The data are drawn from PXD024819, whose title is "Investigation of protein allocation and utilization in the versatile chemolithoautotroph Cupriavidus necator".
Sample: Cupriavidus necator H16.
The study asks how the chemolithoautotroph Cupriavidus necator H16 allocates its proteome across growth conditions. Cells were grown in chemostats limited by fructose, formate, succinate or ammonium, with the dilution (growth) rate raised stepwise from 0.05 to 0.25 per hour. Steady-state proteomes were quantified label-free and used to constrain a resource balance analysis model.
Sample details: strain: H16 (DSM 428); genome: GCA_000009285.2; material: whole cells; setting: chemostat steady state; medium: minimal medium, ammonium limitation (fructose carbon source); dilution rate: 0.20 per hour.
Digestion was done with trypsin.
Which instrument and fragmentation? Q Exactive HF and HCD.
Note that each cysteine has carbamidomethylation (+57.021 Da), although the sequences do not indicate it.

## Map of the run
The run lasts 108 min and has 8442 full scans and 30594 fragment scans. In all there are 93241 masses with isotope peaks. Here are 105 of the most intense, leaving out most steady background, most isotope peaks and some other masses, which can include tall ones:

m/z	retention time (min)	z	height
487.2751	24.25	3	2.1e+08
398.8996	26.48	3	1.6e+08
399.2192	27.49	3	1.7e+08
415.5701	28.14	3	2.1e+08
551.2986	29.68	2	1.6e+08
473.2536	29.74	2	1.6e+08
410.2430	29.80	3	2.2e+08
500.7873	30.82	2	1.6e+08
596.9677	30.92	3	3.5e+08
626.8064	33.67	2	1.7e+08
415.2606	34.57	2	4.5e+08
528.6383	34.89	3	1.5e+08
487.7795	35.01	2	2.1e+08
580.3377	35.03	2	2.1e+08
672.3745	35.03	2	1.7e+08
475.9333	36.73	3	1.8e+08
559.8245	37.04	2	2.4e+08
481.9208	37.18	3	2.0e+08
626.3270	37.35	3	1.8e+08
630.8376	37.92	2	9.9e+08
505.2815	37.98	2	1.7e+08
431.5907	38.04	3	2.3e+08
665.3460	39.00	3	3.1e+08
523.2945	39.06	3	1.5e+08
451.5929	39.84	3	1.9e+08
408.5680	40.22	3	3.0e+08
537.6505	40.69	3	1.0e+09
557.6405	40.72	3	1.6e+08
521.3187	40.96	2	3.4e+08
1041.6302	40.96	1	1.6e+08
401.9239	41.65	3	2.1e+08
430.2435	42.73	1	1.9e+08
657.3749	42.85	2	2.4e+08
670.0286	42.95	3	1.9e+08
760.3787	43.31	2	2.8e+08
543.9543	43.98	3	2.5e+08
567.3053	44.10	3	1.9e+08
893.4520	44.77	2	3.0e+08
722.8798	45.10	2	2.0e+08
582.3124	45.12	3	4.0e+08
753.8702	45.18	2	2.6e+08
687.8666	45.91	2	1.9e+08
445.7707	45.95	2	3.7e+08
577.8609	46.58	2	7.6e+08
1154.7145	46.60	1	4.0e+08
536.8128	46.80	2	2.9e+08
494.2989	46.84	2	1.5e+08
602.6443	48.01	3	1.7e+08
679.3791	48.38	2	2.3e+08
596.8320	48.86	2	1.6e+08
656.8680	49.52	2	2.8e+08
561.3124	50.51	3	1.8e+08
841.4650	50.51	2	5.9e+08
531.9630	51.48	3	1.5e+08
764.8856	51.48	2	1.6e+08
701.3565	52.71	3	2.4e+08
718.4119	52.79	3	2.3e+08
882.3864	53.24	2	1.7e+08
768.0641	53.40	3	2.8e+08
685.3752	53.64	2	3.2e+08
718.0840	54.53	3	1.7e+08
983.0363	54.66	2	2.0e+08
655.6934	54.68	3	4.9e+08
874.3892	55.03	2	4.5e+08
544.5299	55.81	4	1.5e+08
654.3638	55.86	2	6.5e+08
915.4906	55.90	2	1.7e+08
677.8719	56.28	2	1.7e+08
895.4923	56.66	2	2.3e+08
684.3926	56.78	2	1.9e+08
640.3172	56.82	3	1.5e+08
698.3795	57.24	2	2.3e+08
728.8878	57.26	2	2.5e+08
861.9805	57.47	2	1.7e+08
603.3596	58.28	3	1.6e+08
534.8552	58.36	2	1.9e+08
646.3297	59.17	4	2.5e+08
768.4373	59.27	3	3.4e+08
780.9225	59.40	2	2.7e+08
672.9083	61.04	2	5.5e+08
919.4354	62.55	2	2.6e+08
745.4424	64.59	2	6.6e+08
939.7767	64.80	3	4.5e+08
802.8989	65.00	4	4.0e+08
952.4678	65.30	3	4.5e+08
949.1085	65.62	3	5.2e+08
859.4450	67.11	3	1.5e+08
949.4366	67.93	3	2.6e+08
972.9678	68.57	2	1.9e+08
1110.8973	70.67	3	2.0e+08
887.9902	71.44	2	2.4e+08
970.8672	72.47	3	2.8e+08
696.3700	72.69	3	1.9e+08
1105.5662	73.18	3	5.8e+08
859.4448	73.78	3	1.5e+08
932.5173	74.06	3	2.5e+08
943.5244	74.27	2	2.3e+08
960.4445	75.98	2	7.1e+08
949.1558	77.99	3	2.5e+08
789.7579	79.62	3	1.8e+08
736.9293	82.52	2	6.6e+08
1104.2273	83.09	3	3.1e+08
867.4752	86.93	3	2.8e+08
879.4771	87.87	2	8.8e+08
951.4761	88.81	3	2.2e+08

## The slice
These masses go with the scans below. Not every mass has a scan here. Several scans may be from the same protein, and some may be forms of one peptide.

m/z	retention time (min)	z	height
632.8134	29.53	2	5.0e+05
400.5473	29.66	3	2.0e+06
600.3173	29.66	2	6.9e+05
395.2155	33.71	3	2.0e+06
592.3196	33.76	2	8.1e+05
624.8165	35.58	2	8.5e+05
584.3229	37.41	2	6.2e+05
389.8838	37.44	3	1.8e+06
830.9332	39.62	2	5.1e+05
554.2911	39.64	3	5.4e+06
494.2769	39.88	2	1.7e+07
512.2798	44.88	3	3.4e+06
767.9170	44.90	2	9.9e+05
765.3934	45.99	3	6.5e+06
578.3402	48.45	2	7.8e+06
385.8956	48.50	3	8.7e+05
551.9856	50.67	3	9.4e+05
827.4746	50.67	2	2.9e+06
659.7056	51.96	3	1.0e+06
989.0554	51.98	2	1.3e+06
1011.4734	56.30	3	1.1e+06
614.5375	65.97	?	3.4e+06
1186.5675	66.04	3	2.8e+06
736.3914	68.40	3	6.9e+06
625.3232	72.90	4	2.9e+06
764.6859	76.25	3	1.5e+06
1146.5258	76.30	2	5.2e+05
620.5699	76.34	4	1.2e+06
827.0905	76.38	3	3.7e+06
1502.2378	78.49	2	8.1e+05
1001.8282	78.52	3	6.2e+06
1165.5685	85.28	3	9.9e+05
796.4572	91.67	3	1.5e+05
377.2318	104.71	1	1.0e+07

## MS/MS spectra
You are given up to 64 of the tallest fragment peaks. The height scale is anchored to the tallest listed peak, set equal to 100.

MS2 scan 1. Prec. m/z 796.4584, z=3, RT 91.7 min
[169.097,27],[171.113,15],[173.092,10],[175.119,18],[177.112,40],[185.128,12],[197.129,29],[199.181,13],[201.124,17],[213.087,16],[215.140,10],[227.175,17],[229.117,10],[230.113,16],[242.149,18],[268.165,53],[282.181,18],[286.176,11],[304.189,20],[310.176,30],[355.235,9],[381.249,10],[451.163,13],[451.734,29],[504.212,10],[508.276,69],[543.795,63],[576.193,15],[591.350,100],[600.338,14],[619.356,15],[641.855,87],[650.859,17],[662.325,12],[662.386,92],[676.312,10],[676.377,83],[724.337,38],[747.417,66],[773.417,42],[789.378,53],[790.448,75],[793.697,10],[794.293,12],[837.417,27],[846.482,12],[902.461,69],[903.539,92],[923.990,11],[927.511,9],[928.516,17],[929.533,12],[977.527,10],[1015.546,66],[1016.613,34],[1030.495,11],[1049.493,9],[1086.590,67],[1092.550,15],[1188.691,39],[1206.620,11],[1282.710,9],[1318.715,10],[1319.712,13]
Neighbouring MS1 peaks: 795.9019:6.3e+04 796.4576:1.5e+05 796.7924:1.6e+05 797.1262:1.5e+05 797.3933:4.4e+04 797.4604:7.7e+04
Fragment assignments: y2 = 310.176, y5 = 591.350, y6 = 662.386, y7 = 790.448, y8 = 903.539, y9 = 1016.613, y11 = 1188.691, b2 = 169.097, b8 = 789.378, b9 = 902.461, b10 = 1015.546, b11 = 1086.590, y7-NH3 = 773.417, b13-H2O = 1282.710, TA internal = 173.092, LA internal = 185.128, TI-H2O internal = 197.129, IL-CO internal = 199.181, TI internal = 215.140, IL internal = 227.175, IQ internal = 242.149, AIT-H2O internal = 268.165, PAL internal = 282.181, AIT internal = 286.176, LIQ internal = 355.235, PADGY internal = 504.212
Peptide: APADGYTILLAITALIQAPALYK
Posterior probability: 99%
Other possibilities: none
From: Probable extra-cytoplasmic solute receptor (H16_B0697, Q0K3D0)

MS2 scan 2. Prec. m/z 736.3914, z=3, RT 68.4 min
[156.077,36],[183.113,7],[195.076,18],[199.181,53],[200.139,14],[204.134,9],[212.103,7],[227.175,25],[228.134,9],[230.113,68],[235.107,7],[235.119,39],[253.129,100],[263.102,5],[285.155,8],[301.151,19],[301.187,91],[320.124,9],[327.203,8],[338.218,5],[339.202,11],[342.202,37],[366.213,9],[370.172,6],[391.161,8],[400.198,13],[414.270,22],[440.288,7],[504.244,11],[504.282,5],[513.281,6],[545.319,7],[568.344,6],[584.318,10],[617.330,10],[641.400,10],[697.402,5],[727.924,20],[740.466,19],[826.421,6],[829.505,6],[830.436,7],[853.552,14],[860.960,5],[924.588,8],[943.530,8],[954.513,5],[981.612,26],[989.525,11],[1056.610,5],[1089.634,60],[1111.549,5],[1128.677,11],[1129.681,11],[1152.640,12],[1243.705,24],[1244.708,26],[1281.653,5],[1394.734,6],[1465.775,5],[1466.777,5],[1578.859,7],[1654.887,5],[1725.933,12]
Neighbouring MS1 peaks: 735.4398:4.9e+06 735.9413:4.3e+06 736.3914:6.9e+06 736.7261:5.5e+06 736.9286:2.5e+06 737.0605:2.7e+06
Fragment assignments: y1 = 156.077, y2 = 253.129, y3 = 400.198, y4 = 513.281, y5 = 584.318, y6 = 697.402, y11 = 1152.640, y16²⁺ = 860.960, y19²⁺ = 989.525, b2 = 230.113, b3 = 301.151, y2-H2O = 235.119, b2-H2O = 212.103, b4-H2O = 370.172
Peptide: TQASVAFNHVGLDGLLALFPH
Posterior probability: 99%
Other possibilities: none
From: Phosphoserine phosphatase (serB1, Q0KBN4)
Probably co-isolated: LLDFGAIVNILPGK/2 at m/z 735.44, with y2 = 204.134, b2 = 227.175, y3 = 301.187, b3 = 342.202, y4 = 414.270, b6 = 617.330, y6 = 641.400, y7 = 740.466, y8 = 853.552, y9 = 924.588, b9 = 943.530, y10 = 981.612, b10 = 1056.610, y11 = 1128.677, y12 = 1243.705

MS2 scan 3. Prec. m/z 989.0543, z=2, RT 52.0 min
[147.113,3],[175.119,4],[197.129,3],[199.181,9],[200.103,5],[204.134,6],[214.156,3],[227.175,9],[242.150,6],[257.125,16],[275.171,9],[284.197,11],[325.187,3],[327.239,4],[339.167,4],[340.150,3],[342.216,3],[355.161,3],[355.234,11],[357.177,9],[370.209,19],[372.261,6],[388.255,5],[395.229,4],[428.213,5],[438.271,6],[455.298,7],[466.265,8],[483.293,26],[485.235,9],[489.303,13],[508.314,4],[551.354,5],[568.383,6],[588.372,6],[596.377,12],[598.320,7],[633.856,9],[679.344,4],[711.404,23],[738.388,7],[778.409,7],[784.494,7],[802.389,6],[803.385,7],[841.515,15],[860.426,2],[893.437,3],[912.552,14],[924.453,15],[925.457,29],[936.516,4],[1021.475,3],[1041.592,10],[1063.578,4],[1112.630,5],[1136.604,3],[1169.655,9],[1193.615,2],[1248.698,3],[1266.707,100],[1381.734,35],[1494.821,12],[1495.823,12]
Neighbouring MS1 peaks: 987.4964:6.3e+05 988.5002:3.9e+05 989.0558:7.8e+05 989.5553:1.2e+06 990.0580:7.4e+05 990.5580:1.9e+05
Fragment assignments: y1 = 147.113, y2 = 204.134, y3 = 275.171, y4 = 388.255, y5 = 489.303, y6 = 588.372, y8 = 784.494, y9 = 841.515, y10 = 912.552, y11 = 1041.592, y12 = 1112.630, y13 = 1169.655, y14 = 1266.707, y14²⁺ = 633.856, y15 = 1381.734, y16 = 1494.821, b2 = 227.175, b3 = 284.197, b4 = 355.234, b5 = 483.293, b6 = 596.377, b7 = 711.404, b10 = 936.516, b12 = 1136.604, b13 = 1193.615, y14-H2O = 1248.698, b5-NH3 = 466.265, a2 = 199.181, a4 = 327.239, a5 = 455.298, a6 = 568.383, PV internal = 197.129, AQ internal = 200.103, QI-CO internal = 214.156, QI internal = 242.150, GAQ internal = 257.125, AGPV internal = 325.187, PGAE internal = 355.161, QID internal = 357.177, LGAQ internal = 370.209, AQID internal = 428.213, y16 isotope = 1495.823
Peptide: LLGAQIDPGAEAGPVVTLAGK
Posterior probability: 99%
Other possibilities: none
From: Lytic transglycosylase (trbN, Q7WWY7)

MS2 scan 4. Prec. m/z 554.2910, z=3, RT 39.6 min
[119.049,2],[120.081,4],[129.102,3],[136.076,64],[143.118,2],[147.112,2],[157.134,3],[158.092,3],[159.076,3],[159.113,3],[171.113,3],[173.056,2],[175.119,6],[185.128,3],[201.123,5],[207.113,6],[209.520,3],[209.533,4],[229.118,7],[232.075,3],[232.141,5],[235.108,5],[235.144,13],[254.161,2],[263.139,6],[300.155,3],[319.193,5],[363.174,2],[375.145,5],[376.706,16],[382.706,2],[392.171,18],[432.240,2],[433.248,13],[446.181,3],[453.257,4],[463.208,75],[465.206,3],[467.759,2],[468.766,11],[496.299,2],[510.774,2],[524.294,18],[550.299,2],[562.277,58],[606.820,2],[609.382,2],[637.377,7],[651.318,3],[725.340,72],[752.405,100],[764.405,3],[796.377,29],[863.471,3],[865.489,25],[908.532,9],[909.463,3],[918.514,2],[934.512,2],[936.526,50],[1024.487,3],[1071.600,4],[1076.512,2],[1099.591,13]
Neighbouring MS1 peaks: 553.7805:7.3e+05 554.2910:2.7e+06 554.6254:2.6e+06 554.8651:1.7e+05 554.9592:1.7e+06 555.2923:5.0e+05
Fragment assignments: y1 = 175.119, y2 = 232.141, y3 = 392.171, y4 = 463.208, y5 = 562.277, y6 = 725.340, y6²⁺ = 363.174, y7 = 796.377, y8 = 909.463, y9 = 1024.487, b2 = 254.161, b5 = 453.257, b6 = 524.294, b7 = 637.377, b7²⁺ = 319.193, b8 = 752.405, b8²⁺ = 376.706, b9 = 865.489, b9²⁺ = 433.248, b10 = 936.526, b10²⁺ = 468.766, b11 = 1099.591, b11²⁺ = 550.299, y1-NH3 = 158.092, y3-NH3 = 375.145, y4-NH3 = 446.181, b10-H2O = 918.514, a6 = 496.299, a7 = 609.382, a10 = 908.532, a11 = 1071.600, VA-CO internal = 143.118, AL-CO internal = 157.134, VA internal = 171.113, AL internal = 185.128, LD-CO internal = 201.123, AY-CO internal = 207.113, LD internal = 229.118, AC internal = 232.075, AY internal = 235.108, YV-CO internal = 235.144, YV internal = 263.139, ALD internal = 300.155, Y immonium = 136.076
Peptide: RPGAAALDLAYVACGR
Posterior probability: 99%
Other possibilities: none
From: Inositol-1-monophosphatase (suhB, Q0KCB6)

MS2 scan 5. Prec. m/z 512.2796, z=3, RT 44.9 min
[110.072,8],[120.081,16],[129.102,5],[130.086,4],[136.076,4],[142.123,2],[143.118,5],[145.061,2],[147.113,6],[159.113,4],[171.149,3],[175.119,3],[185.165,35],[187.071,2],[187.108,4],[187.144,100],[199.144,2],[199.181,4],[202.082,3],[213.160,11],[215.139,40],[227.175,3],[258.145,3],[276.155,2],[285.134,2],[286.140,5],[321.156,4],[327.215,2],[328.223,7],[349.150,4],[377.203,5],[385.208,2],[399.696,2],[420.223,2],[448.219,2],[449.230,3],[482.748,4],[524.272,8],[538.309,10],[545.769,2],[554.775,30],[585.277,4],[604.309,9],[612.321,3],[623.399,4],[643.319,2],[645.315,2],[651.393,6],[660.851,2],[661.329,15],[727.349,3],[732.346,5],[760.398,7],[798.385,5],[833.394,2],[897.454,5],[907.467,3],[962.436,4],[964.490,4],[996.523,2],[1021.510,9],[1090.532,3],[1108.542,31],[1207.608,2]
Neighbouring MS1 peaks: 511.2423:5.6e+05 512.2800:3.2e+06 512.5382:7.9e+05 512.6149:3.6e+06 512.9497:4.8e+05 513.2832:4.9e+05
Fragment assignments: y1 = 147.113, y2 = 276.155, y3 = 377.203, y4 = 524.272, y5 = 661.329, y6 = 760.398, y7 = 907.467, y8 = 964.490, y8²⁺ = 482.748, y9 = 1021.510, y10 = 1108.542, y10²⁺ = 554.775, y11 = 1207.608, y11²⁺ = 604.309, y12²⁺ = 660.851, b2 = 215.139, b3 = 328.223, y1-H2O = 129.102, y1-NH3 = 130.086, y2-H2O = 258.145, y5-H2O = 643.319, y10-H2O = 1090.532, y10-H2O²⁺ = 545.769, a2 = 187.144, SG internal = 145.061, VS-CO internal = 159.113, LV-CO internal = 185.165, VS internal = 187.108, LL-CO internal = 199.181, SGG internal = 202.082, LV internal = 213.160, LL internal = 227.175, HF internal = 285.134, SGGF internal = 349.150, H immonium = 110.072, F immonium = 120.081
Peptide: TLLVSGGFVHFTEK
Posterior probability: 99%
Other possibilities: none
From: Phosphoserine phosphatase (serB1, Q0KBN4)

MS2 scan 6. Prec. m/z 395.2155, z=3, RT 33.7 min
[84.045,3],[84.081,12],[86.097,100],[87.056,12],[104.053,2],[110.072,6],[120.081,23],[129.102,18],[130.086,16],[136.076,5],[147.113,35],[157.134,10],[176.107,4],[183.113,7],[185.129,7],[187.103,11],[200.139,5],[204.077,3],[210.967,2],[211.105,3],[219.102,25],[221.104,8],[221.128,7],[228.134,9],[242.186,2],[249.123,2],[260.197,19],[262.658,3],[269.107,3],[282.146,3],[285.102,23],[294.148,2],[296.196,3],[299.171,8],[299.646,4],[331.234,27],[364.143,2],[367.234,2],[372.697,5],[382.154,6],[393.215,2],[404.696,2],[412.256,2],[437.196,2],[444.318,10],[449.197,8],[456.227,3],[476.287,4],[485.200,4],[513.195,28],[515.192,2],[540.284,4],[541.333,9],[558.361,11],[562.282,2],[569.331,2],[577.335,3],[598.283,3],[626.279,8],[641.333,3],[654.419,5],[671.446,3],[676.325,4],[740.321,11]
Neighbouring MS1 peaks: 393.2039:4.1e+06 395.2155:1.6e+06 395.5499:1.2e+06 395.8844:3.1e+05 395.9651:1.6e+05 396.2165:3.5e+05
Fragment assignments: y1 = 147.113, y2 = 260.197, y3 = 331.234, y4 = 444.318, y5 = 558.361, y6 = 671.446, b2 = 285.102, b3 = 382.154, b4 = 513.195, b5 = 626.279, b6 = 740.321, y1-H2O = 129.102, y1-NH3 = 130.086, y2-H2O = 242.186, y5-NH3 = 541.333, y6-NH3 = 654.419, b2-CH4SO = 221.104, b3-H2O = 364.143, b4-CH4SO = 449.197, b5-CH4SO = 562.282, b6-CH4SO = 676.325, a4 = 485.200, a5 = 598.283, IA-CO internal = 157.134, IA internal = 185.129, LN-CO internal = 200.139, LN internal = 228.134, NIA internal = 299.171, LNIA internal = 412.256, PMLN internal = 456.227, K-NH3 immonium = 84.081, L/I immonium = 86.097, N immonium = 87.056, M immonium = 104.053, H immonium = 110.072
Peptide: M[Oxidation]HPMLNIAIK
Posterior probability: 99%
Other possibilities: none
From: Inositol-1-monophosphatase (suhB, Q0KCB6)

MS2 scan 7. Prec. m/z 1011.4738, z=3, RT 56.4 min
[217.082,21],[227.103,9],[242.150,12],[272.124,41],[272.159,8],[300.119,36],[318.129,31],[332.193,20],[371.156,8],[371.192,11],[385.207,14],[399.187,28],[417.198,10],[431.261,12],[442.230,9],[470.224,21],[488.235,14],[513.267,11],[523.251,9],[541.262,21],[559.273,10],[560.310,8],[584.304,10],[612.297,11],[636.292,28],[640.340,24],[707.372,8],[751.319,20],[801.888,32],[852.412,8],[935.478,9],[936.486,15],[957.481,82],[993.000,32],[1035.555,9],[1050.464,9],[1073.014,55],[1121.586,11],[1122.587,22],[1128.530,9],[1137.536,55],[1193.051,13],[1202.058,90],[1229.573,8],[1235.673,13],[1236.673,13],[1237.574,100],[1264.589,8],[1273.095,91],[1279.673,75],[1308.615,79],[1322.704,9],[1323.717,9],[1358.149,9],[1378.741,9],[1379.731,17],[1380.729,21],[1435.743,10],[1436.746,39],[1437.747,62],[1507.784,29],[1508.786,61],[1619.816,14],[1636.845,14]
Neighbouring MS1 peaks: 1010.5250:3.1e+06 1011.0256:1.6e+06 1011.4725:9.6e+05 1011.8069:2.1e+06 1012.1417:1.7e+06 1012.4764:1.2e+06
Fragment assignments: y5 = 636.292, y6 = 751.319, y9 = 1050.464, y14²⁺ = 801.888, y15²⁺ = 852.412, y17²⁺ = 957.481, y18²⁺ = 993.000, y19²⁺ = 1073.014, y20²⁺ = 1137.536, y21²⁺ = 1202.058, y22²⁺ = 1237.574, y23²⁺ = 1273.095, y24²⁺ = 1308.615, y25²⁺ = 1358.149, b2 = 217.082, b3 = 318.129, b4 = 417.198, b5 = 488.235, b6 = 559.273, y20-H2O²⁺ = 1128.530, y21-H2O²⁺ = 1193.051, y23-NH3²⁺ = 1264.589, b3-H2O = 300.119, b4-H2O = 399.187, b5-H2O = 470.224, b6-H2O = 541.262, b7-H2O = 612.297, VAA internal = 242.150, TVA internal = 272.159
Peptide: SETVAAAEECAPLTPALRDALDDFCGPR
Posterior probability: 99%
Other possibilities: none
From: Phosphoserine phosphatase (serB1, Q0KBN4)
Probably co-isolated: AAELQAGGSLSVDLFEVGQK/2 at m/z 1010.02, with b3 = 272.124, y3 = 332.193, b4 = 385.207, y4 = 431.261, b5 = 513.267, b6 = 584.304, y6 = 707.372, y8 = 935.478, y10 = 1121.586, y14 = 1435.743

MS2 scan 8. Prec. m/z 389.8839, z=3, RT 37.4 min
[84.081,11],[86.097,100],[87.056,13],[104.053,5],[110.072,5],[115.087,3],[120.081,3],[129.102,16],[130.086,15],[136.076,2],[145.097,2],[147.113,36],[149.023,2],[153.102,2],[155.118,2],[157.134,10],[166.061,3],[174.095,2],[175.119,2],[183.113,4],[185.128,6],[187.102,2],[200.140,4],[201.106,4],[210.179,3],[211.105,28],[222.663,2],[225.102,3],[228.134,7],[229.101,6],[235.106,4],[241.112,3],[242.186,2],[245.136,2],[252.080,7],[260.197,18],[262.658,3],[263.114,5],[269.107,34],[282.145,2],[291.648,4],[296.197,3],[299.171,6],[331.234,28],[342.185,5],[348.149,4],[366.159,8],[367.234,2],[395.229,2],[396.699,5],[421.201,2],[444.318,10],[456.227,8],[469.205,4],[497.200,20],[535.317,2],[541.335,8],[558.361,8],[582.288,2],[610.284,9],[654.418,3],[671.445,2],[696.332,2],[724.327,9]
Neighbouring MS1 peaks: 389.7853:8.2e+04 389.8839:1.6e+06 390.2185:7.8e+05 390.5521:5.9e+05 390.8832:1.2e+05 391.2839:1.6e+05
Relative to scan 6, this peptide measures about 15.99 Da lighter. The peaks in common include that scan's y1, y2, y3, y4, y5 and y6. Moved by the same mass: scan 6's b2 to 269.107, b3 to 366.159, b4 to 497.200, b5 to 610.284, b6 to 724.327.
Fragment assignments: y1 = 147.113, y2 = 260.197, y3 = 331.234, y4 = 444.318, y4²⁺ = 222.663, y5 = 558.361, y6 = 671.445, b2 = 269.107, b3 = 366.159, b4 = 497.200, b5 = 610.284, b6 = 724.327, y1-H2O = 129.102, y1-NH3 = 130.086, y2-H2O = 242.186, y5-NH3 = 541.335, y6-NH3 = 654.418, b3-H2O = 348.149, a2 = 241.112, a4 = 469.205, a5 = 582.288, a6 = 696.332, IA-CO internal = 157.134, IA internal = 185.128, LN-CO internal = 200.140, PM-CO internal = 201.106, LN internal = 228.134, PM internal = 229.101, NIA internal = 299.171, PML internal = 342.185, PMLN internal = 456.227, K-NH3 immonium = 84.081, L/I immonium = 86.097, N immonium = 87.056, M immonium = 104.053, H immonium = 110.072
Peptide: MHPMLNIAIK
Posterior probability: 99%
Other possibilities: none
From: Inositol-1-monophosphatase (suhB, Q0KCB6)

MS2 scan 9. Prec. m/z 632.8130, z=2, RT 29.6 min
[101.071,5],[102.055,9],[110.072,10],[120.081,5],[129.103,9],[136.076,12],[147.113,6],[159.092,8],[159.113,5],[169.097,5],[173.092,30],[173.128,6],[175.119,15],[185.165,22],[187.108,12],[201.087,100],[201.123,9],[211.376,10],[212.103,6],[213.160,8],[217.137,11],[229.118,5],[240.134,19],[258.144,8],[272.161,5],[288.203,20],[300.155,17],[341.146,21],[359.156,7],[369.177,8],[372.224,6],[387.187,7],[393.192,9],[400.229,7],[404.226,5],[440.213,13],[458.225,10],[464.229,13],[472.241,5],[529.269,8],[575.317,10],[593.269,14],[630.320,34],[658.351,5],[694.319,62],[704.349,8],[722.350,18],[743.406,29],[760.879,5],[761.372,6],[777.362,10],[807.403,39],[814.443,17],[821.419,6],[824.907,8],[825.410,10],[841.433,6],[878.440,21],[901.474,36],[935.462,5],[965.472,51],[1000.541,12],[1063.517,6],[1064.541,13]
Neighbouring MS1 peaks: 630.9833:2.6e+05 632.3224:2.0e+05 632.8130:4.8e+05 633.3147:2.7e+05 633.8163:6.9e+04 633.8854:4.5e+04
Fragment assignments: y1 = 175.119, y3 = 393.192, y4 = 464.229, y5 = 593.269, y6 = 694.319, y7 = 807.403, y8 = 878.440, y9 = 965.472, y10 = 1064.541, b2 = 201.087, b3 = 300.155, b4 = 387.187, b5 = 458.225, y4-CH4SO = 400.229, y5-CH4SO = 529.269, y6-CH4SO = 630.320, y7-CH4SO = 743.406, y8-CH4SO = 814.443, y9-CH4SO = 901.474, y10-CH4SO = 1000.541, b4-H2O = 369.177, b5-H2O = 440.213, a2 = 173.092, a3 = 272.161, VS-CO internal = 159.113, VS-H2O internal = 169.097, VS internal = 187.108, EV-CO internal = 201.123, EV internal = 229.118, VSA-H2O internal = 240.134, VSA internal = 258.144, E immonium = 102.055
Peptide: AEVSAITEAAM[Oxidation]R
Posterior probability: 99%
Other possibilities: none
From: Phosphoserine phosphatase (serB1, Q0KBN4)

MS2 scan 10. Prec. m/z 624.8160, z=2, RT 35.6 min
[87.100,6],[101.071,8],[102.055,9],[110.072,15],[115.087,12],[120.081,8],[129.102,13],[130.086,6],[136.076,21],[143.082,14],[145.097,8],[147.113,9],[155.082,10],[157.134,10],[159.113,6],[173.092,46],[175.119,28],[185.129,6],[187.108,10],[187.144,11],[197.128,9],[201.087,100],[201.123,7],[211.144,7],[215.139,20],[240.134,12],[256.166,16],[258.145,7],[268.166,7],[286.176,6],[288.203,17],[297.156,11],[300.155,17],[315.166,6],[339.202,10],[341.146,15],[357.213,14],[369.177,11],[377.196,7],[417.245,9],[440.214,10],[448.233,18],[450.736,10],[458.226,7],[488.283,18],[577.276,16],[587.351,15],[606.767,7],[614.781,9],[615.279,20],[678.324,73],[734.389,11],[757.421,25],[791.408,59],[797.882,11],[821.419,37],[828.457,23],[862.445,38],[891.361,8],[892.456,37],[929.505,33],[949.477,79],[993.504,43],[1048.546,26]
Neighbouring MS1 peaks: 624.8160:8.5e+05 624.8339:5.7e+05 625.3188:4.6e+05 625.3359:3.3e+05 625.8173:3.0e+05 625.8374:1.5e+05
Against scan 9, the neutral mass is about 15.99 Da lighter. Recurring here: scan 9's b2, b3, b5 and y1. Moved by the same mass: scan 9's y3 to 377.196, y4 to 448.233, y5 to 577.276, y6 to 678.324, y7 to 791.408.
Fragment assignments: y1 = 175.119, y3 = 377.196, y4 = 448.233, y5 = 577.276, y6 = 678.324, y7 = 791.408, y8 = 862.445, y9 = 949.477, y10 = 1048.546, b2 = 201.087, b3 = 300.155, b5 = 458.226, b4-H2O = 369.177, b5-H2O = 440.214, a2 = 173.092, AI-CO internal = 157.134, VS-CO internal = 159.113, AI internal = 185.129, VS internal = 187.108, IT-CO internal = 187.144, IT-H2O internal = 197.128, IT internal = 215.139, VSA-H2O internal = 240.134, VSA internal = 258.145, AIT-H2O internal = 268.166, AIT internal = 286.176, E immonium = 102.055
Peptide: AEVSAITEAAMR
Posterior probability: 99%
Other possibilities: none
From: Phosphoserine phosphatase (serB1, Q0KBN4)
Probably co-isolated: AAITASM[Oxidation]VAELR/2 at m/z 624.83, with b2 = 143.082, b3 = 256.166, y2 = 288.203, b4 = 357.213, y3 = 417.245, y4 = 488.283, y5 = 587.351, y6 = 734.389, y7 = 821.419, y8 = 892.456, y9 = 993.504

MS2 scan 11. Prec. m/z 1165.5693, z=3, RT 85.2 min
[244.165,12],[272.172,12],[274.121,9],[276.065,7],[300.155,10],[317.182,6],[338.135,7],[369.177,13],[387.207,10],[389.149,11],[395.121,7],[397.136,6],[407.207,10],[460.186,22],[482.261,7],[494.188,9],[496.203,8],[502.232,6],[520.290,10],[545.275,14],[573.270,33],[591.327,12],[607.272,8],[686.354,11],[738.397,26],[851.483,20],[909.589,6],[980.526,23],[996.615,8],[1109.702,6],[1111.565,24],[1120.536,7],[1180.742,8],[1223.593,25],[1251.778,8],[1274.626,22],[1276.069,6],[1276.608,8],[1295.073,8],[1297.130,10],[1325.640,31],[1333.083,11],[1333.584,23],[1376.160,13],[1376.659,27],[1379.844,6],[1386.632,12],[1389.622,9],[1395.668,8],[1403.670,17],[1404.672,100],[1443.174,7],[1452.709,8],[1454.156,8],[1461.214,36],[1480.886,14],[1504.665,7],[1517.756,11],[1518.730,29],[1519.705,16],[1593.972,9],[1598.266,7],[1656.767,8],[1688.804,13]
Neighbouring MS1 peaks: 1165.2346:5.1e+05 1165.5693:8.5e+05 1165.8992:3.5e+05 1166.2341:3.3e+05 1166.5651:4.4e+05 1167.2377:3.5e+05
Fragment assignments: y3 = 407.207, y4 = 520.290, y5 = 591.327, y6 = 738.397, y7 = 851.483, y8 = 980.526, y9 = 1111.565, y10 = 1274.626, y11 = 1403.670, y14 = 1688.804, y20²⁺ = 1223.593, y21²⁺ = 1297.130, y22²⁺ = 1325.640, y23²⁺ = 1376.160, y24²⁺ = 1404.672, y25²⁺ = 1461.214, y26²⁺ = 1517.756, b3 = 300.155, b4 = 460.186, b5 = 573.270, b6 = 686.354, y11-NH3 = 1386.632, y24-H2O²⁺ = 1395.668, y25-NH3²⁺ = 1452.709, b25-H2O²⁺ = 1443.174, a5 = 545.275, CL internal = 274.121, DC internal = 276.065, CLI internal = 387.207, DCL internal = 389.149, DCLI internal = 502.232, y23²⁺ isotope = 1376.659
Peptide: LADCLIGTGFPFRDLEGLDEYMELFALMTR at M+1
Posterior probability: 99%
Other possibilities: none
From: Inositol-1-monophosphatase (suhB, Q0KCB6)

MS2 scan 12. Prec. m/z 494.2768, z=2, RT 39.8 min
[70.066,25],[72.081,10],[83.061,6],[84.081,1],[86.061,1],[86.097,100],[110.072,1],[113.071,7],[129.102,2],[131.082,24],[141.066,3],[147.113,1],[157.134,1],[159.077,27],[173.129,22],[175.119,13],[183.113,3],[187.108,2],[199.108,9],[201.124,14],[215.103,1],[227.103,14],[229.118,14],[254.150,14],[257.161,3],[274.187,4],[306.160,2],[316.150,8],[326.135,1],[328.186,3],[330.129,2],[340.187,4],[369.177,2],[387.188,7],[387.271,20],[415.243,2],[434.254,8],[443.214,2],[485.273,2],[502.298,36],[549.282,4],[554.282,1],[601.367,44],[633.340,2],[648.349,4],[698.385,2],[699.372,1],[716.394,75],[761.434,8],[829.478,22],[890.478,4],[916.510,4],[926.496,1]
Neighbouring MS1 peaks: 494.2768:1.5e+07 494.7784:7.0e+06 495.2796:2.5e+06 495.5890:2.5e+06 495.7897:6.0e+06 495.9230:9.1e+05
Fragment assignments: y1 = 175.119, y2 = 274.187, y3 = 387.271, y4 = 502.298, y5 = 601.367, y6 = 716.394, y7 = 829.478, y7²⁺ = 415.243, y8 = 916.510, b2 = 159.077, b4 = 387.188, y2-NH3 = 257.161, y6-H2O = 698.385, y6-NH3 = 699.372, b2-H2O = 141.066, b3-H2O = 254.150, b4-H2O = 369.177, a2 = 131.082, prec-H2O²⁺ = 485.273, SL-CO internal = 173.129, SL-H2O internal = 183.113, DV-CO internal = 187.108, SL internal = 201.124, DV internal = 215.103, LD internal = 229.118, SLD internal = 316.150, LDV internal = 328.186, DVD internal = 330.129, LDVD internal = 443.214, V immonium = 72.081, L/I immonium = 86.097
Peptide: ASLDVDLVR
Posterior probability: 99%
Other possibilities: none
From: Inositol-1-monophosphatase (suhB, Q0KCB6)

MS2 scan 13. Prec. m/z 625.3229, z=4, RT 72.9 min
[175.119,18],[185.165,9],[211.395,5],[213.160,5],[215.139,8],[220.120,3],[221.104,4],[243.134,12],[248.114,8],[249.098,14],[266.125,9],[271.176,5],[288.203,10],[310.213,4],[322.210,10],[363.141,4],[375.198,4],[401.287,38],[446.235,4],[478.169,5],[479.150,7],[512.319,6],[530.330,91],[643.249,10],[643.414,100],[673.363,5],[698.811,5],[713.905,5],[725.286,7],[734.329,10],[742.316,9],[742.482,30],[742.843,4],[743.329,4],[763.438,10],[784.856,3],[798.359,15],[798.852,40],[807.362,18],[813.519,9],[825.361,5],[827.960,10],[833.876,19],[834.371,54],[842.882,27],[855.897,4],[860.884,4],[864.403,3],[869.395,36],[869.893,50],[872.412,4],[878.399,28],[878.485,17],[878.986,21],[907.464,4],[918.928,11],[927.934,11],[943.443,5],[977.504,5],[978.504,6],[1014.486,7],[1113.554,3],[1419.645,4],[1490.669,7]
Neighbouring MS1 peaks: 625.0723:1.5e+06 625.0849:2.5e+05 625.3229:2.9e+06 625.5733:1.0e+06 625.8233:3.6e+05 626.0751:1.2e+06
Fragment assignments: y1 = 175.119, y2 = 288.203, y3 = 401.287, y4 = 530.330, y5 = 643.414, y5²⁺ = 322.210, y6 = 742.482, y7 = 813.519, y13²⁺ = 713.905, y14²⁺ = 763.438, y15²⁺ = 827.960, y16²⁺ = 878.485, b2 = 266.125, b5 = 643.249, b6 = 742.316, b13²⁺ = 742.843, b14²⁺ = 807.362, b15²⁺ = 842.882, b16²⁺ = 878.399, b17²⁺ = 927.934, y2-NH3 = 271.176, y4-H2O = 512.319, b2-H2O = 248.114, b2-NH3 = 249.098, b3-H2O = 363.141, b4-H2O = 478.169, b4-NH3 = 479.150, b6-NH3 = 725.286, b7-H2O = 825.361, b12-NH3²⁺ = 698.811, b13-NH3²⁺ = 734.329, b14-H2O²⁺ = 798.359, b14-NH3²⁺ = 798.852, b15-H2O²⁺ = 833.876, b15-NH3²⁺ = 834.371, b16-H2O²⁺ = 869.395, b16-NH3²⁺ = 869.893, b17-H2O²⁺ = 918.928, VI-CO internal = 185.165, VI internal = 213.160, IE-CO internal = 215.139, IE internal = 243.134, y16²⁺ isotope = 878.986
Peptide: QHN[Deamidated]DFVTEVDRAAEAAVIEILR at M+1
Posterior probability: 90%
Other possibilities: none
From: Inositol-1-monophosphatase (suhB, Q0KCB6)

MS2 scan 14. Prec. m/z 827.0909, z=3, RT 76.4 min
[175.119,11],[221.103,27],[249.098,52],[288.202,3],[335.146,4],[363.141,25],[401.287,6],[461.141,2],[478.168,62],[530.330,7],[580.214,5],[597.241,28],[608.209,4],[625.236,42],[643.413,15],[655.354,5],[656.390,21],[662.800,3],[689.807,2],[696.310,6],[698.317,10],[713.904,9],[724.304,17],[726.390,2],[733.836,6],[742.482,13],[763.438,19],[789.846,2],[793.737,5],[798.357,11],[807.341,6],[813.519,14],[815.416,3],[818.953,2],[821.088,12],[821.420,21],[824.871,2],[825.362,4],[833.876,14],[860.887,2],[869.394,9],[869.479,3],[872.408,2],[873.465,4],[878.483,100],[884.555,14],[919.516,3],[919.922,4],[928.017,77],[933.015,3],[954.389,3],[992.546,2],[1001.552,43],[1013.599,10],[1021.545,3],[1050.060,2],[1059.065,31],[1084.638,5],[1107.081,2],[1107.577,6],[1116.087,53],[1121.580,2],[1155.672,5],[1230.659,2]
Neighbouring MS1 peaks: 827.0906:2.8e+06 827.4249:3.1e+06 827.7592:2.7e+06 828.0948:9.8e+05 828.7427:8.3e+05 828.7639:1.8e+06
Fragment assignments: y1 = 175.119, y2 = 288.202, y3 = 401.287, y4 = 530.330, y5 = 643.413, y6 = 742.482, y7 = 813.519, y8 = 884.555, y9 = 1013.599, y10 = 1084.638, y11 = 1155.672, y12²⁺ = 656.390, y13²⁺ = 713.904, y14²⁺ = 763.438, y16²⁺ = 878.483, y17²⁺ = 928.017, y18²⁺ = 1001.552, y19²⁺ = 1059.065, y20²⁺ = 1116.087, b2 = 249.098, b3 = 363.141, b4 = 478.168, b5 = 625.236, b6 = 724.304, b8 = 954.389, b11²⁺ = 662.800, b12²⁺ = 698.317, b13²⁺ = 733.836, b14²⁺ = 798.357, b15²⁺ = 833.876, b16²⁺ = 869.394, y15-H2O²⁺ = 818.953, y16-H2O²⁺ = 869.479, y18-H2O²⁺ = 992.546, y19-H2O²⁺ = 1050.060, y20-H2O²⁺ = 1107.081, y20-NH3²⁺ = 1107.577, b4-NH3 = 461.141, b5-NH3 = 608.209, b7-H2O = 807.341, b12-NH3²⁺ = 689.807, b14-NH3²⁺ = 789.846, b15-H2O²⁺ = 824.871, b16-NH3²⁺ = 860.887, a2 = 221.103, a3 = 335.146, a5 = 597.241, a6 = 696.310, prec-H2O³⁺ = 821.088, prec-NH3³⁺ = 821.420
Peptide: [Gln->pyro-Glu]-QHNDFVTEVDRAAEAAVIEILR
Posterior probability: 99%
Other possibilities: none
From: Inositol-1-monophosphatase (suhB, Q0KCB6)

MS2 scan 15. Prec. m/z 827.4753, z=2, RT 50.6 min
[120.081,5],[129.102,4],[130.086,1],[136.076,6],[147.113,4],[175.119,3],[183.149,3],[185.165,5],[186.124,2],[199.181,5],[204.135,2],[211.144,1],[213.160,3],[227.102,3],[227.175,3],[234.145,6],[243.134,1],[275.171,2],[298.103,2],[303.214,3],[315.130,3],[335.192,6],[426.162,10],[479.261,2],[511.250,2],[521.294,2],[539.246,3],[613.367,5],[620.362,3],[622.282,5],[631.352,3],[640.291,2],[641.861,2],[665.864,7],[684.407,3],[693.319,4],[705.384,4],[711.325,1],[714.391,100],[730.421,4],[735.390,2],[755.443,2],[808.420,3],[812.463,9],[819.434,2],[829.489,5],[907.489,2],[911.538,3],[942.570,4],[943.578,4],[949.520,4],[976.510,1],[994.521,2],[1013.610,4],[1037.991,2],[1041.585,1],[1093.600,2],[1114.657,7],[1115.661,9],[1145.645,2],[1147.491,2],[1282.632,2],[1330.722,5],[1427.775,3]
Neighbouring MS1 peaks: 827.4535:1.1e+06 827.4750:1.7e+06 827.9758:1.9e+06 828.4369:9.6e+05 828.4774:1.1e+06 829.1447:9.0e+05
Fragment assignments: y1 = 147.113, y2 = 234.145, y3 = 335.192, y5 = 521.294, y6 = 620.362, y7 = 735.390, y9 = 949.520, y13 = 1330.722, y13²⁺ = 665.864, y14 = 1427.775, y14²⁺ = 714.391, b2 = 227.175, y1-H2O = 129.102, y1-NH3 = 130.086, y14-H2O²⁺ = 705.384, a2 = 199.181, LP-CO internal = 183.149, LP internal = 211.144, PPGNI internal = 479.261
Peptide: LLPPGNITLDVSVTSK
Posterior probability: 99%
Other possibilities: none
From: PTS IIA-like nitrogen-regulatory protein PtsN (H16_A0384, Q0KEN7)

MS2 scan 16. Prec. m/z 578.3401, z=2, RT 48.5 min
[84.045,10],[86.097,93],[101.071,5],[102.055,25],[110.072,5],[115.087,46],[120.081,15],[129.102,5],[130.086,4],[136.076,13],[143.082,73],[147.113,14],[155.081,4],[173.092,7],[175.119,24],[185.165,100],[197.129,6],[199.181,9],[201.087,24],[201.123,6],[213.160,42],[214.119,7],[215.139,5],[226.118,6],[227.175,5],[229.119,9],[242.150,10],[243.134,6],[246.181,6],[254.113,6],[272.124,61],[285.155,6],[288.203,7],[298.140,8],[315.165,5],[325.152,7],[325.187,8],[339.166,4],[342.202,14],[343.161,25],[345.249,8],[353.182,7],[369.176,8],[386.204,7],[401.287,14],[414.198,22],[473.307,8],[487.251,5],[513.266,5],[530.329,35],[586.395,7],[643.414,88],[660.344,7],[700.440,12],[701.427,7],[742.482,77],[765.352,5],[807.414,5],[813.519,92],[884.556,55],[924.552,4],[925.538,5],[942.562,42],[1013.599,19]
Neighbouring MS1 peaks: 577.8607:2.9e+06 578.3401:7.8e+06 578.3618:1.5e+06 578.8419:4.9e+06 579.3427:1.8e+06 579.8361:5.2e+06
Against scan 14, the neutral mass is about 1323.59 Da lighter. Recurring here: that scan's y2, y3, y4, y5, y6, y7, y8 and y9.
Fragment assignments: y1 = 175.119, y2 = 288.203, y3 = 401.287, y4 = 530.329, y5 = 643.414, y6 = 742.482, y7 = 813.519, y8 = 884.556, y9 = 1013.599, b2 = 143.082, b3 = 272.124, b4 = 343.161, b5 = 414.198, b6 = 513.266, b3-H2O = 254.113, b4-H2O = 325.152, a2 = 115.087, a4 = 315.165, a5 = 386.204, AE-CO internal = 173.092, IL-CO internal = 199.181, AE internal = 201.087, IE-CO internal = 215.139, IL internal = 227.175, AAV internal = 242.150, IE internal = 243.134, E-H2O immonium = 84.045, L/I immonium = 86.097, E immonium = 102.055
Peptide: AAEAAVIEILR
Posterior probability: 99%
Other possibilities: none
From: Inositol-1-monophosphatase (suhB, Q0KCB6)
Probably co-isolated: LVELNLQVVK/2 at m/z 577.86, with y1 = 147.113, b2 = 213.160, y2 = 246.181, b3 = 342.202, y3 = 345.249, y4 = 473.307, y5 = 586.395, y6 = 700.440, y8 = 942.562

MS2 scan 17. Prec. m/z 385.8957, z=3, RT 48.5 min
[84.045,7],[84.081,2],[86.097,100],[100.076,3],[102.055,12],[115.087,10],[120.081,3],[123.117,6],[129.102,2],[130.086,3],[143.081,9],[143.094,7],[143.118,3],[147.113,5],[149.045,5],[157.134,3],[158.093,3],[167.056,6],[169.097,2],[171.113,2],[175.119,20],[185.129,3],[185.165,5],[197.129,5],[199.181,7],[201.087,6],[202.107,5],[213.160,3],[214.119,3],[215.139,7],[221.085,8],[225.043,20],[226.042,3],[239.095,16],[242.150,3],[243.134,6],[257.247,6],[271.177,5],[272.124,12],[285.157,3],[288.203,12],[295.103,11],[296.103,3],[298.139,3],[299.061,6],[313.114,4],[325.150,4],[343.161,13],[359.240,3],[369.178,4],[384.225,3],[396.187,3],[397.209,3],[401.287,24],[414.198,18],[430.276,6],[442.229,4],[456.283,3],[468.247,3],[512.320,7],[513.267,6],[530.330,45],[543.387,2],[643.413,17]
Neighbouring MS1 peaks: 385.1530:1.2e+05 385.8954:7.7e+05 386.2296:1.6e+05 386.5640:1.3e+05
Same neutral mass as scan 16, in a different charge state and at about the same time. The peaks in common include that scan's b4, b5, b6, y1, y2, y3, y4 and y5.
Fragment assignments: y1 = 175.119, y2 = 288.203, y3 = 401.287, y4 = 530.330, y5 = 643.413, b2 = 143.081, b3 = 272.124, b4 = 343.161, b5 = 414.198, b6 = 513.267, y1-NH3 = 158.093, y2-NH3 = 271.177, y4-H2O = 512.320, b4-H2O = 325.150, b5-H2O = 396.187, a2 = 115.087, AV-CO internal = 143.118, AV internal = 171.113, VI-CO internal = 185.165, AE internal = 201.087, VI internal = 213.160, IE-CO internal = 215.139, AAV internal = 242.150, IE internal = 243.134, E-H2O immonium = 84.045, L/I immonium = 86.097, E immonium = 102.055
Peptide: AAEAAVIEILR
Posterior probability: 99%
Other possibilities: none
From: Inositol-1-monophosphatase (suhB, Q0KCB6)
Probably co-isolated: GGVVAMTLAIAR/3 at m/z 386.89, with b3 = 214.119, y3 = 359.240, b5 = 384.225, y4 = 430.276

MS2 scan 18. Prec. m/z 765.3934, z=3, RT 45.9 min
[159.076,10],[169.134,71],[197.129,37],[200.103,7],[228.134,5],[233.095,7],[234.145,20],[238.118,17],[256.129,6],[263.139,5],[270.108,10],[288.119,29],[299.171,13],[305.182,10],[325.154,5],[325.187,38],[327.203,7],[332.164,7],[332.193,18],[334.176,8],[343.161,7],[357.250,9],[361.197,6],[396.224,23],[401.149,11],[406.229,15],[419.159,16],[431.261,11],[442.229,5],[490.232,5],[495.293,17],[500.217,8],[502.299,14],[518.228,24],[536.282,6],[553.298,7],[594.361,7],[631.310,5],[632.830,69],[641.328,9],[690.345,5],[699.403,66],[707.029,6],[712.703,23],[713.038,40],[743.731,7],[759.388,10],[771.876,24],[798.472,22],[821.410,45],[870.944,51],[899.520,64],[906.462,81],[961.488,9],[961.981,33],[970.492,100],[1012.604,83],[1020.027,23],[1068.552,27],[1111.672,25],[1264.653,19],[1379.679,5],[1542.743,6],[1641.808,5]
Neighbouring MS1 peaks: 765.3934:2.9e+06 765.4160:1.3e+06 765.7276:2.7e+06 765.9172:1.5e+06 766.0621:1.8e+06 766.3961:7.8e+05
Fragment assignments: y2 = 234.145, y3 = 305.182, y4 = 406.229, y5 = 553.298, y11 = 1264.653, y11²⁺ = 632.830, y12 = 1379.679, y12²⁺ = 690.345, y13 = 1542.743, y13²⁺ = 771.876, y14 = 1641.808, y14²⁺ = 821.410, y15²⁺ = 870.944, y16²⁺ = 906.462, y17²⁺ = 970.492, y18²⁺ = 1020.027, y19²⁺ = 1068.552, y19³⁺ = 712.703, b2 = 159.076, b3 = 256.129, y17-H2O²⁺ = 961.488, y17-NH3²⁺ = 961.981, b3-H2O = 238.118, b6-H2O = 536.282, a3 = 228.134, prec-H2O³⁺ = 759.388, PV-CO internal = 169.134, PV internal = 197.129, QA internal = 200.103, VY internal = 263.139, VQA internal = 299.171, PVQ internal = 325.187, PVQA internal = 396.224, PVQAV internal = 495.293, PVQAVV internal = 594.361, y19³⁺ isotope = 713.038
Peptide: GTPVQAVVYDPTRDELFTASK
Posterior probability: 99%
Other possibilities: none
From: Inositol-1-monophosphatase (suhB, Q0KCB6)

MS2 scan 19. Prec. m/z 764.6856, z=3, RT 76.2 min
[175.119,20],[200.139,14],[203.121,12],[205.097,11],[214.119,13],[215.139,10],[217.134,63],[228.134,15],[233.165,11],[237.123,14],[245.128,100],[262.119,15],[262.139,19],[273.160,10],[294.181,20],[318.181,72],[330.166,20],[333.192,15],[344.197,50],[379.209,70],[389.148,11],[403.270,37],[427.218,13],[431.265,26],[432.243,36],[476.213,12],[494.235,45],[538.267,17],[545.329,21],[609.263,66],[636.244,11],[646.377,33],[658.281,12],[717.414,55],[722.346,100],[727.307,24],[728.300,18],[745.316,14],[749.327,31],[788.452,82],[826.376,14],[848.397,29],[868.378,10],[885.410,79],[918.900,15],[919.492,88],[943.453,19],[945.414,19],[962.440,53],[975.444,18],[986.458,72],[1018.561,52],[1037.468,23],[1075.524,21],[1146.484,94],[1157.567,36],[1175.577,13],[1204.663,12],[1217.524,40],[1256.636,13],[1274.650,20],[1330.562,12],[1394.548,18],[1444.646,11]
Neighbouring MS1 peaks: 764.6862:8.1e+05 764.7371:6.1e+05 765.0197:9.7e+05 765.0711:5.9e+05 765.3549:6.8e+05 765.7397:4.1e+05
Fragment assignments: y1 = 175.119, y3 = 379.209, y4 = 494.235, y5 = 609.263, y6 = 722.346, y7 = 885.410, y8 = 986.458, y9 = 1146.484, y10 = 1217.524, y12 = 1444.646, b2 = 205.097, b3 = 262.119, b5 = 476.213, b6 = 636.244, b7 = 749.327, b8 = 848.397, b9 = 962.440, b10 = 1075.524, y7-NH3 = 868.378, b9-NH3 = 945.414, NL-CO internal = 200.139, VN internal = 214.119, NL internal = 228.134, DCL internal = 389.148
Peptide: FGGVDCLVNLACTYLDDGFR
Posterior probability: 99%
Other possibilities: none
From: Putative short chain dehydrogenase (H16_A3487, Q0K616)
Probably co-isolated: IGFIPLTDCASVVMAATLGLDK/3 at m/z 764.74, with y2 = 262.139, b3 = 318.181, b4 = 431.265, y4 = 432.243, y5 = 545.329, y6 = 646.377, y7 = 717.414, y8 = 788.452, y9 = 919.492, y10 = 1018.561, b11 = 1175.577, y12 = 1204.663, b12 = 1274.650

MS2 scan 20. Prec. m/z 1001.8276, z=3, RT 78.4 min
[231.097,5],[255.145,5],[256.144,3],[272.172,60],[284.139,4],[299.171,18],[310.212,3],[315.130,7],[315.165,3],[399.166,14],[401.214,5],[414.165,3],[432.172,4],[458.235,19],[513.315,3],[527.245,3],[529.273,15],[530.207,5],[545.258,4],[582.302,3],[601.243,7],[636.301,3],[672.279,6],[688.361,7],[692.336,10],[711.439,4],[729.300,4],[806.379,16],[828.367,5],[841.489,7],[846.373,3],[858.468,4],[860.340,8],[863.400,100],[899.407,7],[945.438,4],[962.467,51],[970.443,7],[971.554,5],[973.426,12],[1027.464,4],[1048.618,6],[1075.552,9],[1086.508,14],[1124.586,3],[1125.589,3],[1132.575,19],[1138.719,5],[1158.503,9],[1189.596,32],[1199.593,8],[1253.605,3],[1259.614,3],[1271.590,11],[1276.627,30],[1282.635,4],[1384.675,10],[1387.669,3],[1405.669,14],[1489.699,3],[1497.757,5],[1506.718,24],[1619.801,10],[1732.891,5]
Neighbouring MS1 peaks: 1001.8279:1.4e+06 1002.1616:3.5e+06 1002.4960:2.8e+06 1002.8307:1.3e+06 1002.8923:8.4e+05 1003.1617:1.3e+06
Fragment assignments: y2 = 272.172, y3 = 401.214, y4 = 458.235, y5 = 529.273, y6 = 692.336, y7 = 806.379, y8 = 863.400, y9 = 962.467, y10 = 1075.552, y11 = 1132.575, y12 = 1189.596, y13 = 1276.627, y14 = 1405.669, y15 = 1506.718, y16 = 1619.801, y17 = 1732.891, b3 = 299.171, b5 = 582.302, b7 = 828.367, b8 = 899.407, b9 = 970.443, b10 = 1027.464, b11 = 1158.503, b12 = 1271.590, b13 = 1384.675, b14 = 1497.757, y2-NH3 = 255.145, y8-NH3 = 846.373, y9-NH3 = 945.438, y14-H2O = 1387.669, y15-NH3 = 1489.699, TE internal = 231.097, PW-CO internal = 256.144, PW internal = 284.139, SGGL internal = 315.165, PWD internal = 399.166, PWDM internal = 530.207, PWDMA internal = 601.243, PWDMAA internal = 672.279
Peptide: GLQPWDMAAGMLLITESGGLVGNYAGEPR
Posterior probability: 99%
Other possibilities: none
From: Inositol-1-monophosphatase (suhB, Q0KCB6)

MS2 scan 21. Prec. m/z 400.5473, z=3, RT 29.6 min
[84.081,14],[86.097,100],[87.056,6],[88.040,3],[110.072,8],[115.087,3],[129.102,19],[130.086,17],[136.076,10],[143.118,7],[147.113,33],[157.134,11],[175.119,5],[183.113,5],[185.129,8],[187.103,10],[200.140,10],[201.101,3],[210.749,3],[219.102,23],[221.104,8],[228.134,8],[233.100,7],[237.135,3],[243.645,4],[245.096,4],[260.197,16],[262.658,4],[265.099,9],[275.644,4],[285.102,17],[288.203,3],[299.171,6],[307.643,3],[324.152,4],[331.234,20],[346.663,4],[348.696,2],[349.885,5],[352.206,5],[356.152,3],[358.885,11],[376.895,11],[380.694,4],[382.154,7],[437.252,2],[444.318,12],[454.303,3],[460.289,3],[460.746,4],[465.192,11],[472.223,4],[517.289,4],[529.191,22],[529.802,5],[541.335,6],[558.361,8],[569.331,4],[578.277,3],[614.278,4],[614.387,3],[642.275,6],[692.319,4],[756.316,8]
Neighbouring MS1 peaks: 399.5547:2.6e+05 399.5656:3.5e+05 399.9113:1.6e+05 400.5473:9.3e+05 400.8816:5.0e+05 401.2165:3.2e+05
Relative to scan 6, this peptide measures about 16.00 Da heavier. Recurring here: scan 6's b2, b3, y1, y2, y3, y4 and y5. Shifted by that mass: scan 6's b4 to 529.191, b5 to 642.275, b6 to 756.316.
Fragment assignments: y1 = 147.113, y2 = 260.197, y3 = 331.234, y4 = 444.318, y5 = 558.361, b2 = 285.102, b3 = 382.154, b4 = 529.191, b4²⁺ = 265.099, b5 = 642.275, b6 = 756.316, y1-H2O = 129.102, y1-NH3 = 130.086, y5-NH3 = 541.335, b2-CH4SO = 221.104, b4-CH4SO = 465.192, b5-CH4SO = 578.277, b6-CH4SO = 692.319, a5 = 614.278, IA-CO internal = 157.134, IA internal = 185.129, LN-CO internal = 200.140, LN internal = 228.134, PM[Oxidation] internal = 245.096, NIA internal = 299.171, PM[Oxidation]LN internal = 472.223, K-NH3 immonium = 84.081, L/I immonium = 86.097, N immonium = 87.056, H immonium = 110.072
Peptide: M[Oxidation]HPM[Oxidation]LNIAIK
Posterior probability: 99%
Other possibilities: none
From: Inositol-1-monophosphatase (suhB, Q0KCB6)

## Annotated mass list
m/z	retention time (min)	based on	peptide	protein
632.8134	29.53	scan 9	AEVSAITEAAM[Oxidation]R	serB1
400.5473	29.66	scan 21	M[Oxidation]HPM[Oxidation]LNIAIK	suhB
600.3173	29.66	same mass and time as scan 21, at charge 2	M[Oxidation]HPM[Oxidation]LNIAIK	suhB
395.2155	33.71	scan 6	M[Oxidation]HPMLNIAIK	suhB
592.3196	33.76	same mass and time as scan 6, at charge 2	M[Oxidation]HPMLNIAIK	suhB
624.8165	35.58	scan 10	AEVSAITEAAMR	serB1
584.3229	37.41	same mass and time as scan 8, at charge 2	MHPMLNIAIK	suhB
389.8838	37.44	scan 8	MHPMLNIAIK	suhB
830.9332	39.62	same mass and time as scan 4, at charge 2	RPGAAALDLAYVACGR	suhB
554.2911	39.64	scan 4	RPGAAALDLAYVACGR	suhB
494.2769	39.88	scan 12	ASLDVDLVR	suhB
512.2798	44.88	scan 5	TLLVSGGFVHFTEK	serB1
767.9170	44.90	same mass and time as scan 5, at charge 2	TLLVSGGFVHFTEK	serB1
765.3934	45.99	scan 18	GTPVQAVVYDPTRDELFTASK	suhB
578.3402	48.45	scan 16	AAEAAVIEILR	suhB
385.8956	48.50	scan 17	AAEAAVIEILR	suhB
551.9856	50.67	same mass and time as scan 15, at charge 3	LLPPGNITLDVSVTSK	PTS IIA-like nitrogen-regulatory protein PtsN (Q0KEN7)
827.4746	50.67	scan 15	LLPPGNITLDVSVTSK	PTS IIA-like nitrogen-regulatory protein PtsN (Q0KEN7)
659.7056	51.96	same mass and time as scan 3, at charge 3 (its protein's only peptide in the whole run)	LLGAQIDPGAEAGPVVTLAGK	trbN (rests on one peptide)
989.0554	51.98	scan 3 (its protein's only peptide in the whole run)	LLGAQIDPGAEAGPVVTLAGK	trbN (rests on one peptide)
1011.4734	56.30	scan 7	SETVAAAEECAPLTPALRDALDDFCGPR	serB1
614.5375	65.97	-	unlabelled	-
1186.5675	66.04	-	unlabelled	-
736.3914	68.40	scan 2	TQASVAFNHVGLDGLLALFPH	serB1
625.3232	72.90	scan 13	QHN[Deamidated]DFVTEVDRAAEAAVIEILR at M+1	suhB
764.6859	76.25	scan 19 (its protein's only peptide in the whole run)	FGGVDCLVNLACTYLDDGFR	Putative short chain dehydrogenase (Q0K616) (rests on one peptide)
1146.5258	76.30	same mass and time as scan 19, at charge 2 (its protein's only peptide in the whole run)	FGGVDCLVNLACTYLDDGFR	Putative short chain dehydrogenase (Q0K616) (rests on one peptide)
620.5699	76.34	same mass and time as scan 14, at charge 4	[Gln->pyro-Glu]-QHNDFVTEVDRAAEAAVIEILR	suhB
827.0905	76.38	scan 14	[Gln->pyro-Glu]-QHNDFVTEVDRAAEAAVIEILR	suhB
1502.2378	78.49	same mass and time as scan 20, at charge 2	GLQPWDMAAGMLLITESGGLVGNYAGEPR	suhB
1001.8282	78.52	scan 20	GLQPWDMAAGMLLITESGGLVGNYAGEPR	suhB
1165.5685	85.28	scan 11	LADCLIGTGFPFRDLEGLDEYMELFALMTR at M+1	suhB
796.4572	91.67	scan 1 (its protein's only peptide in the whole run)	APADGYTILLAITALIQAPALYK	Probable extra-cytoplasmic solute receptor (Q0K3D0) (rests on one peptide)
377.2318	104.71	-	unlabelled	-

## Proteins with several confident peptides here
- Scans 2, 5, 7, 9 and 10: 4 peptides of Phosphoserine phosphatase (serB1, Q0KBN4). These scans cover residues 32-59, 103-114, 167-180 and 264-284 of its 284 residues.
- Scans 4, 6, 8, 11, 12, 13, 14, 16, 17, 18, 20 and 21: 8 peptides of Inositol-1-monophosphatase (suhB, Q0KCB6). These scans cover residues 1-10, 22-30, 35-56, 112-132, 151-180, 187-202 and 210-238 of its 272 residues.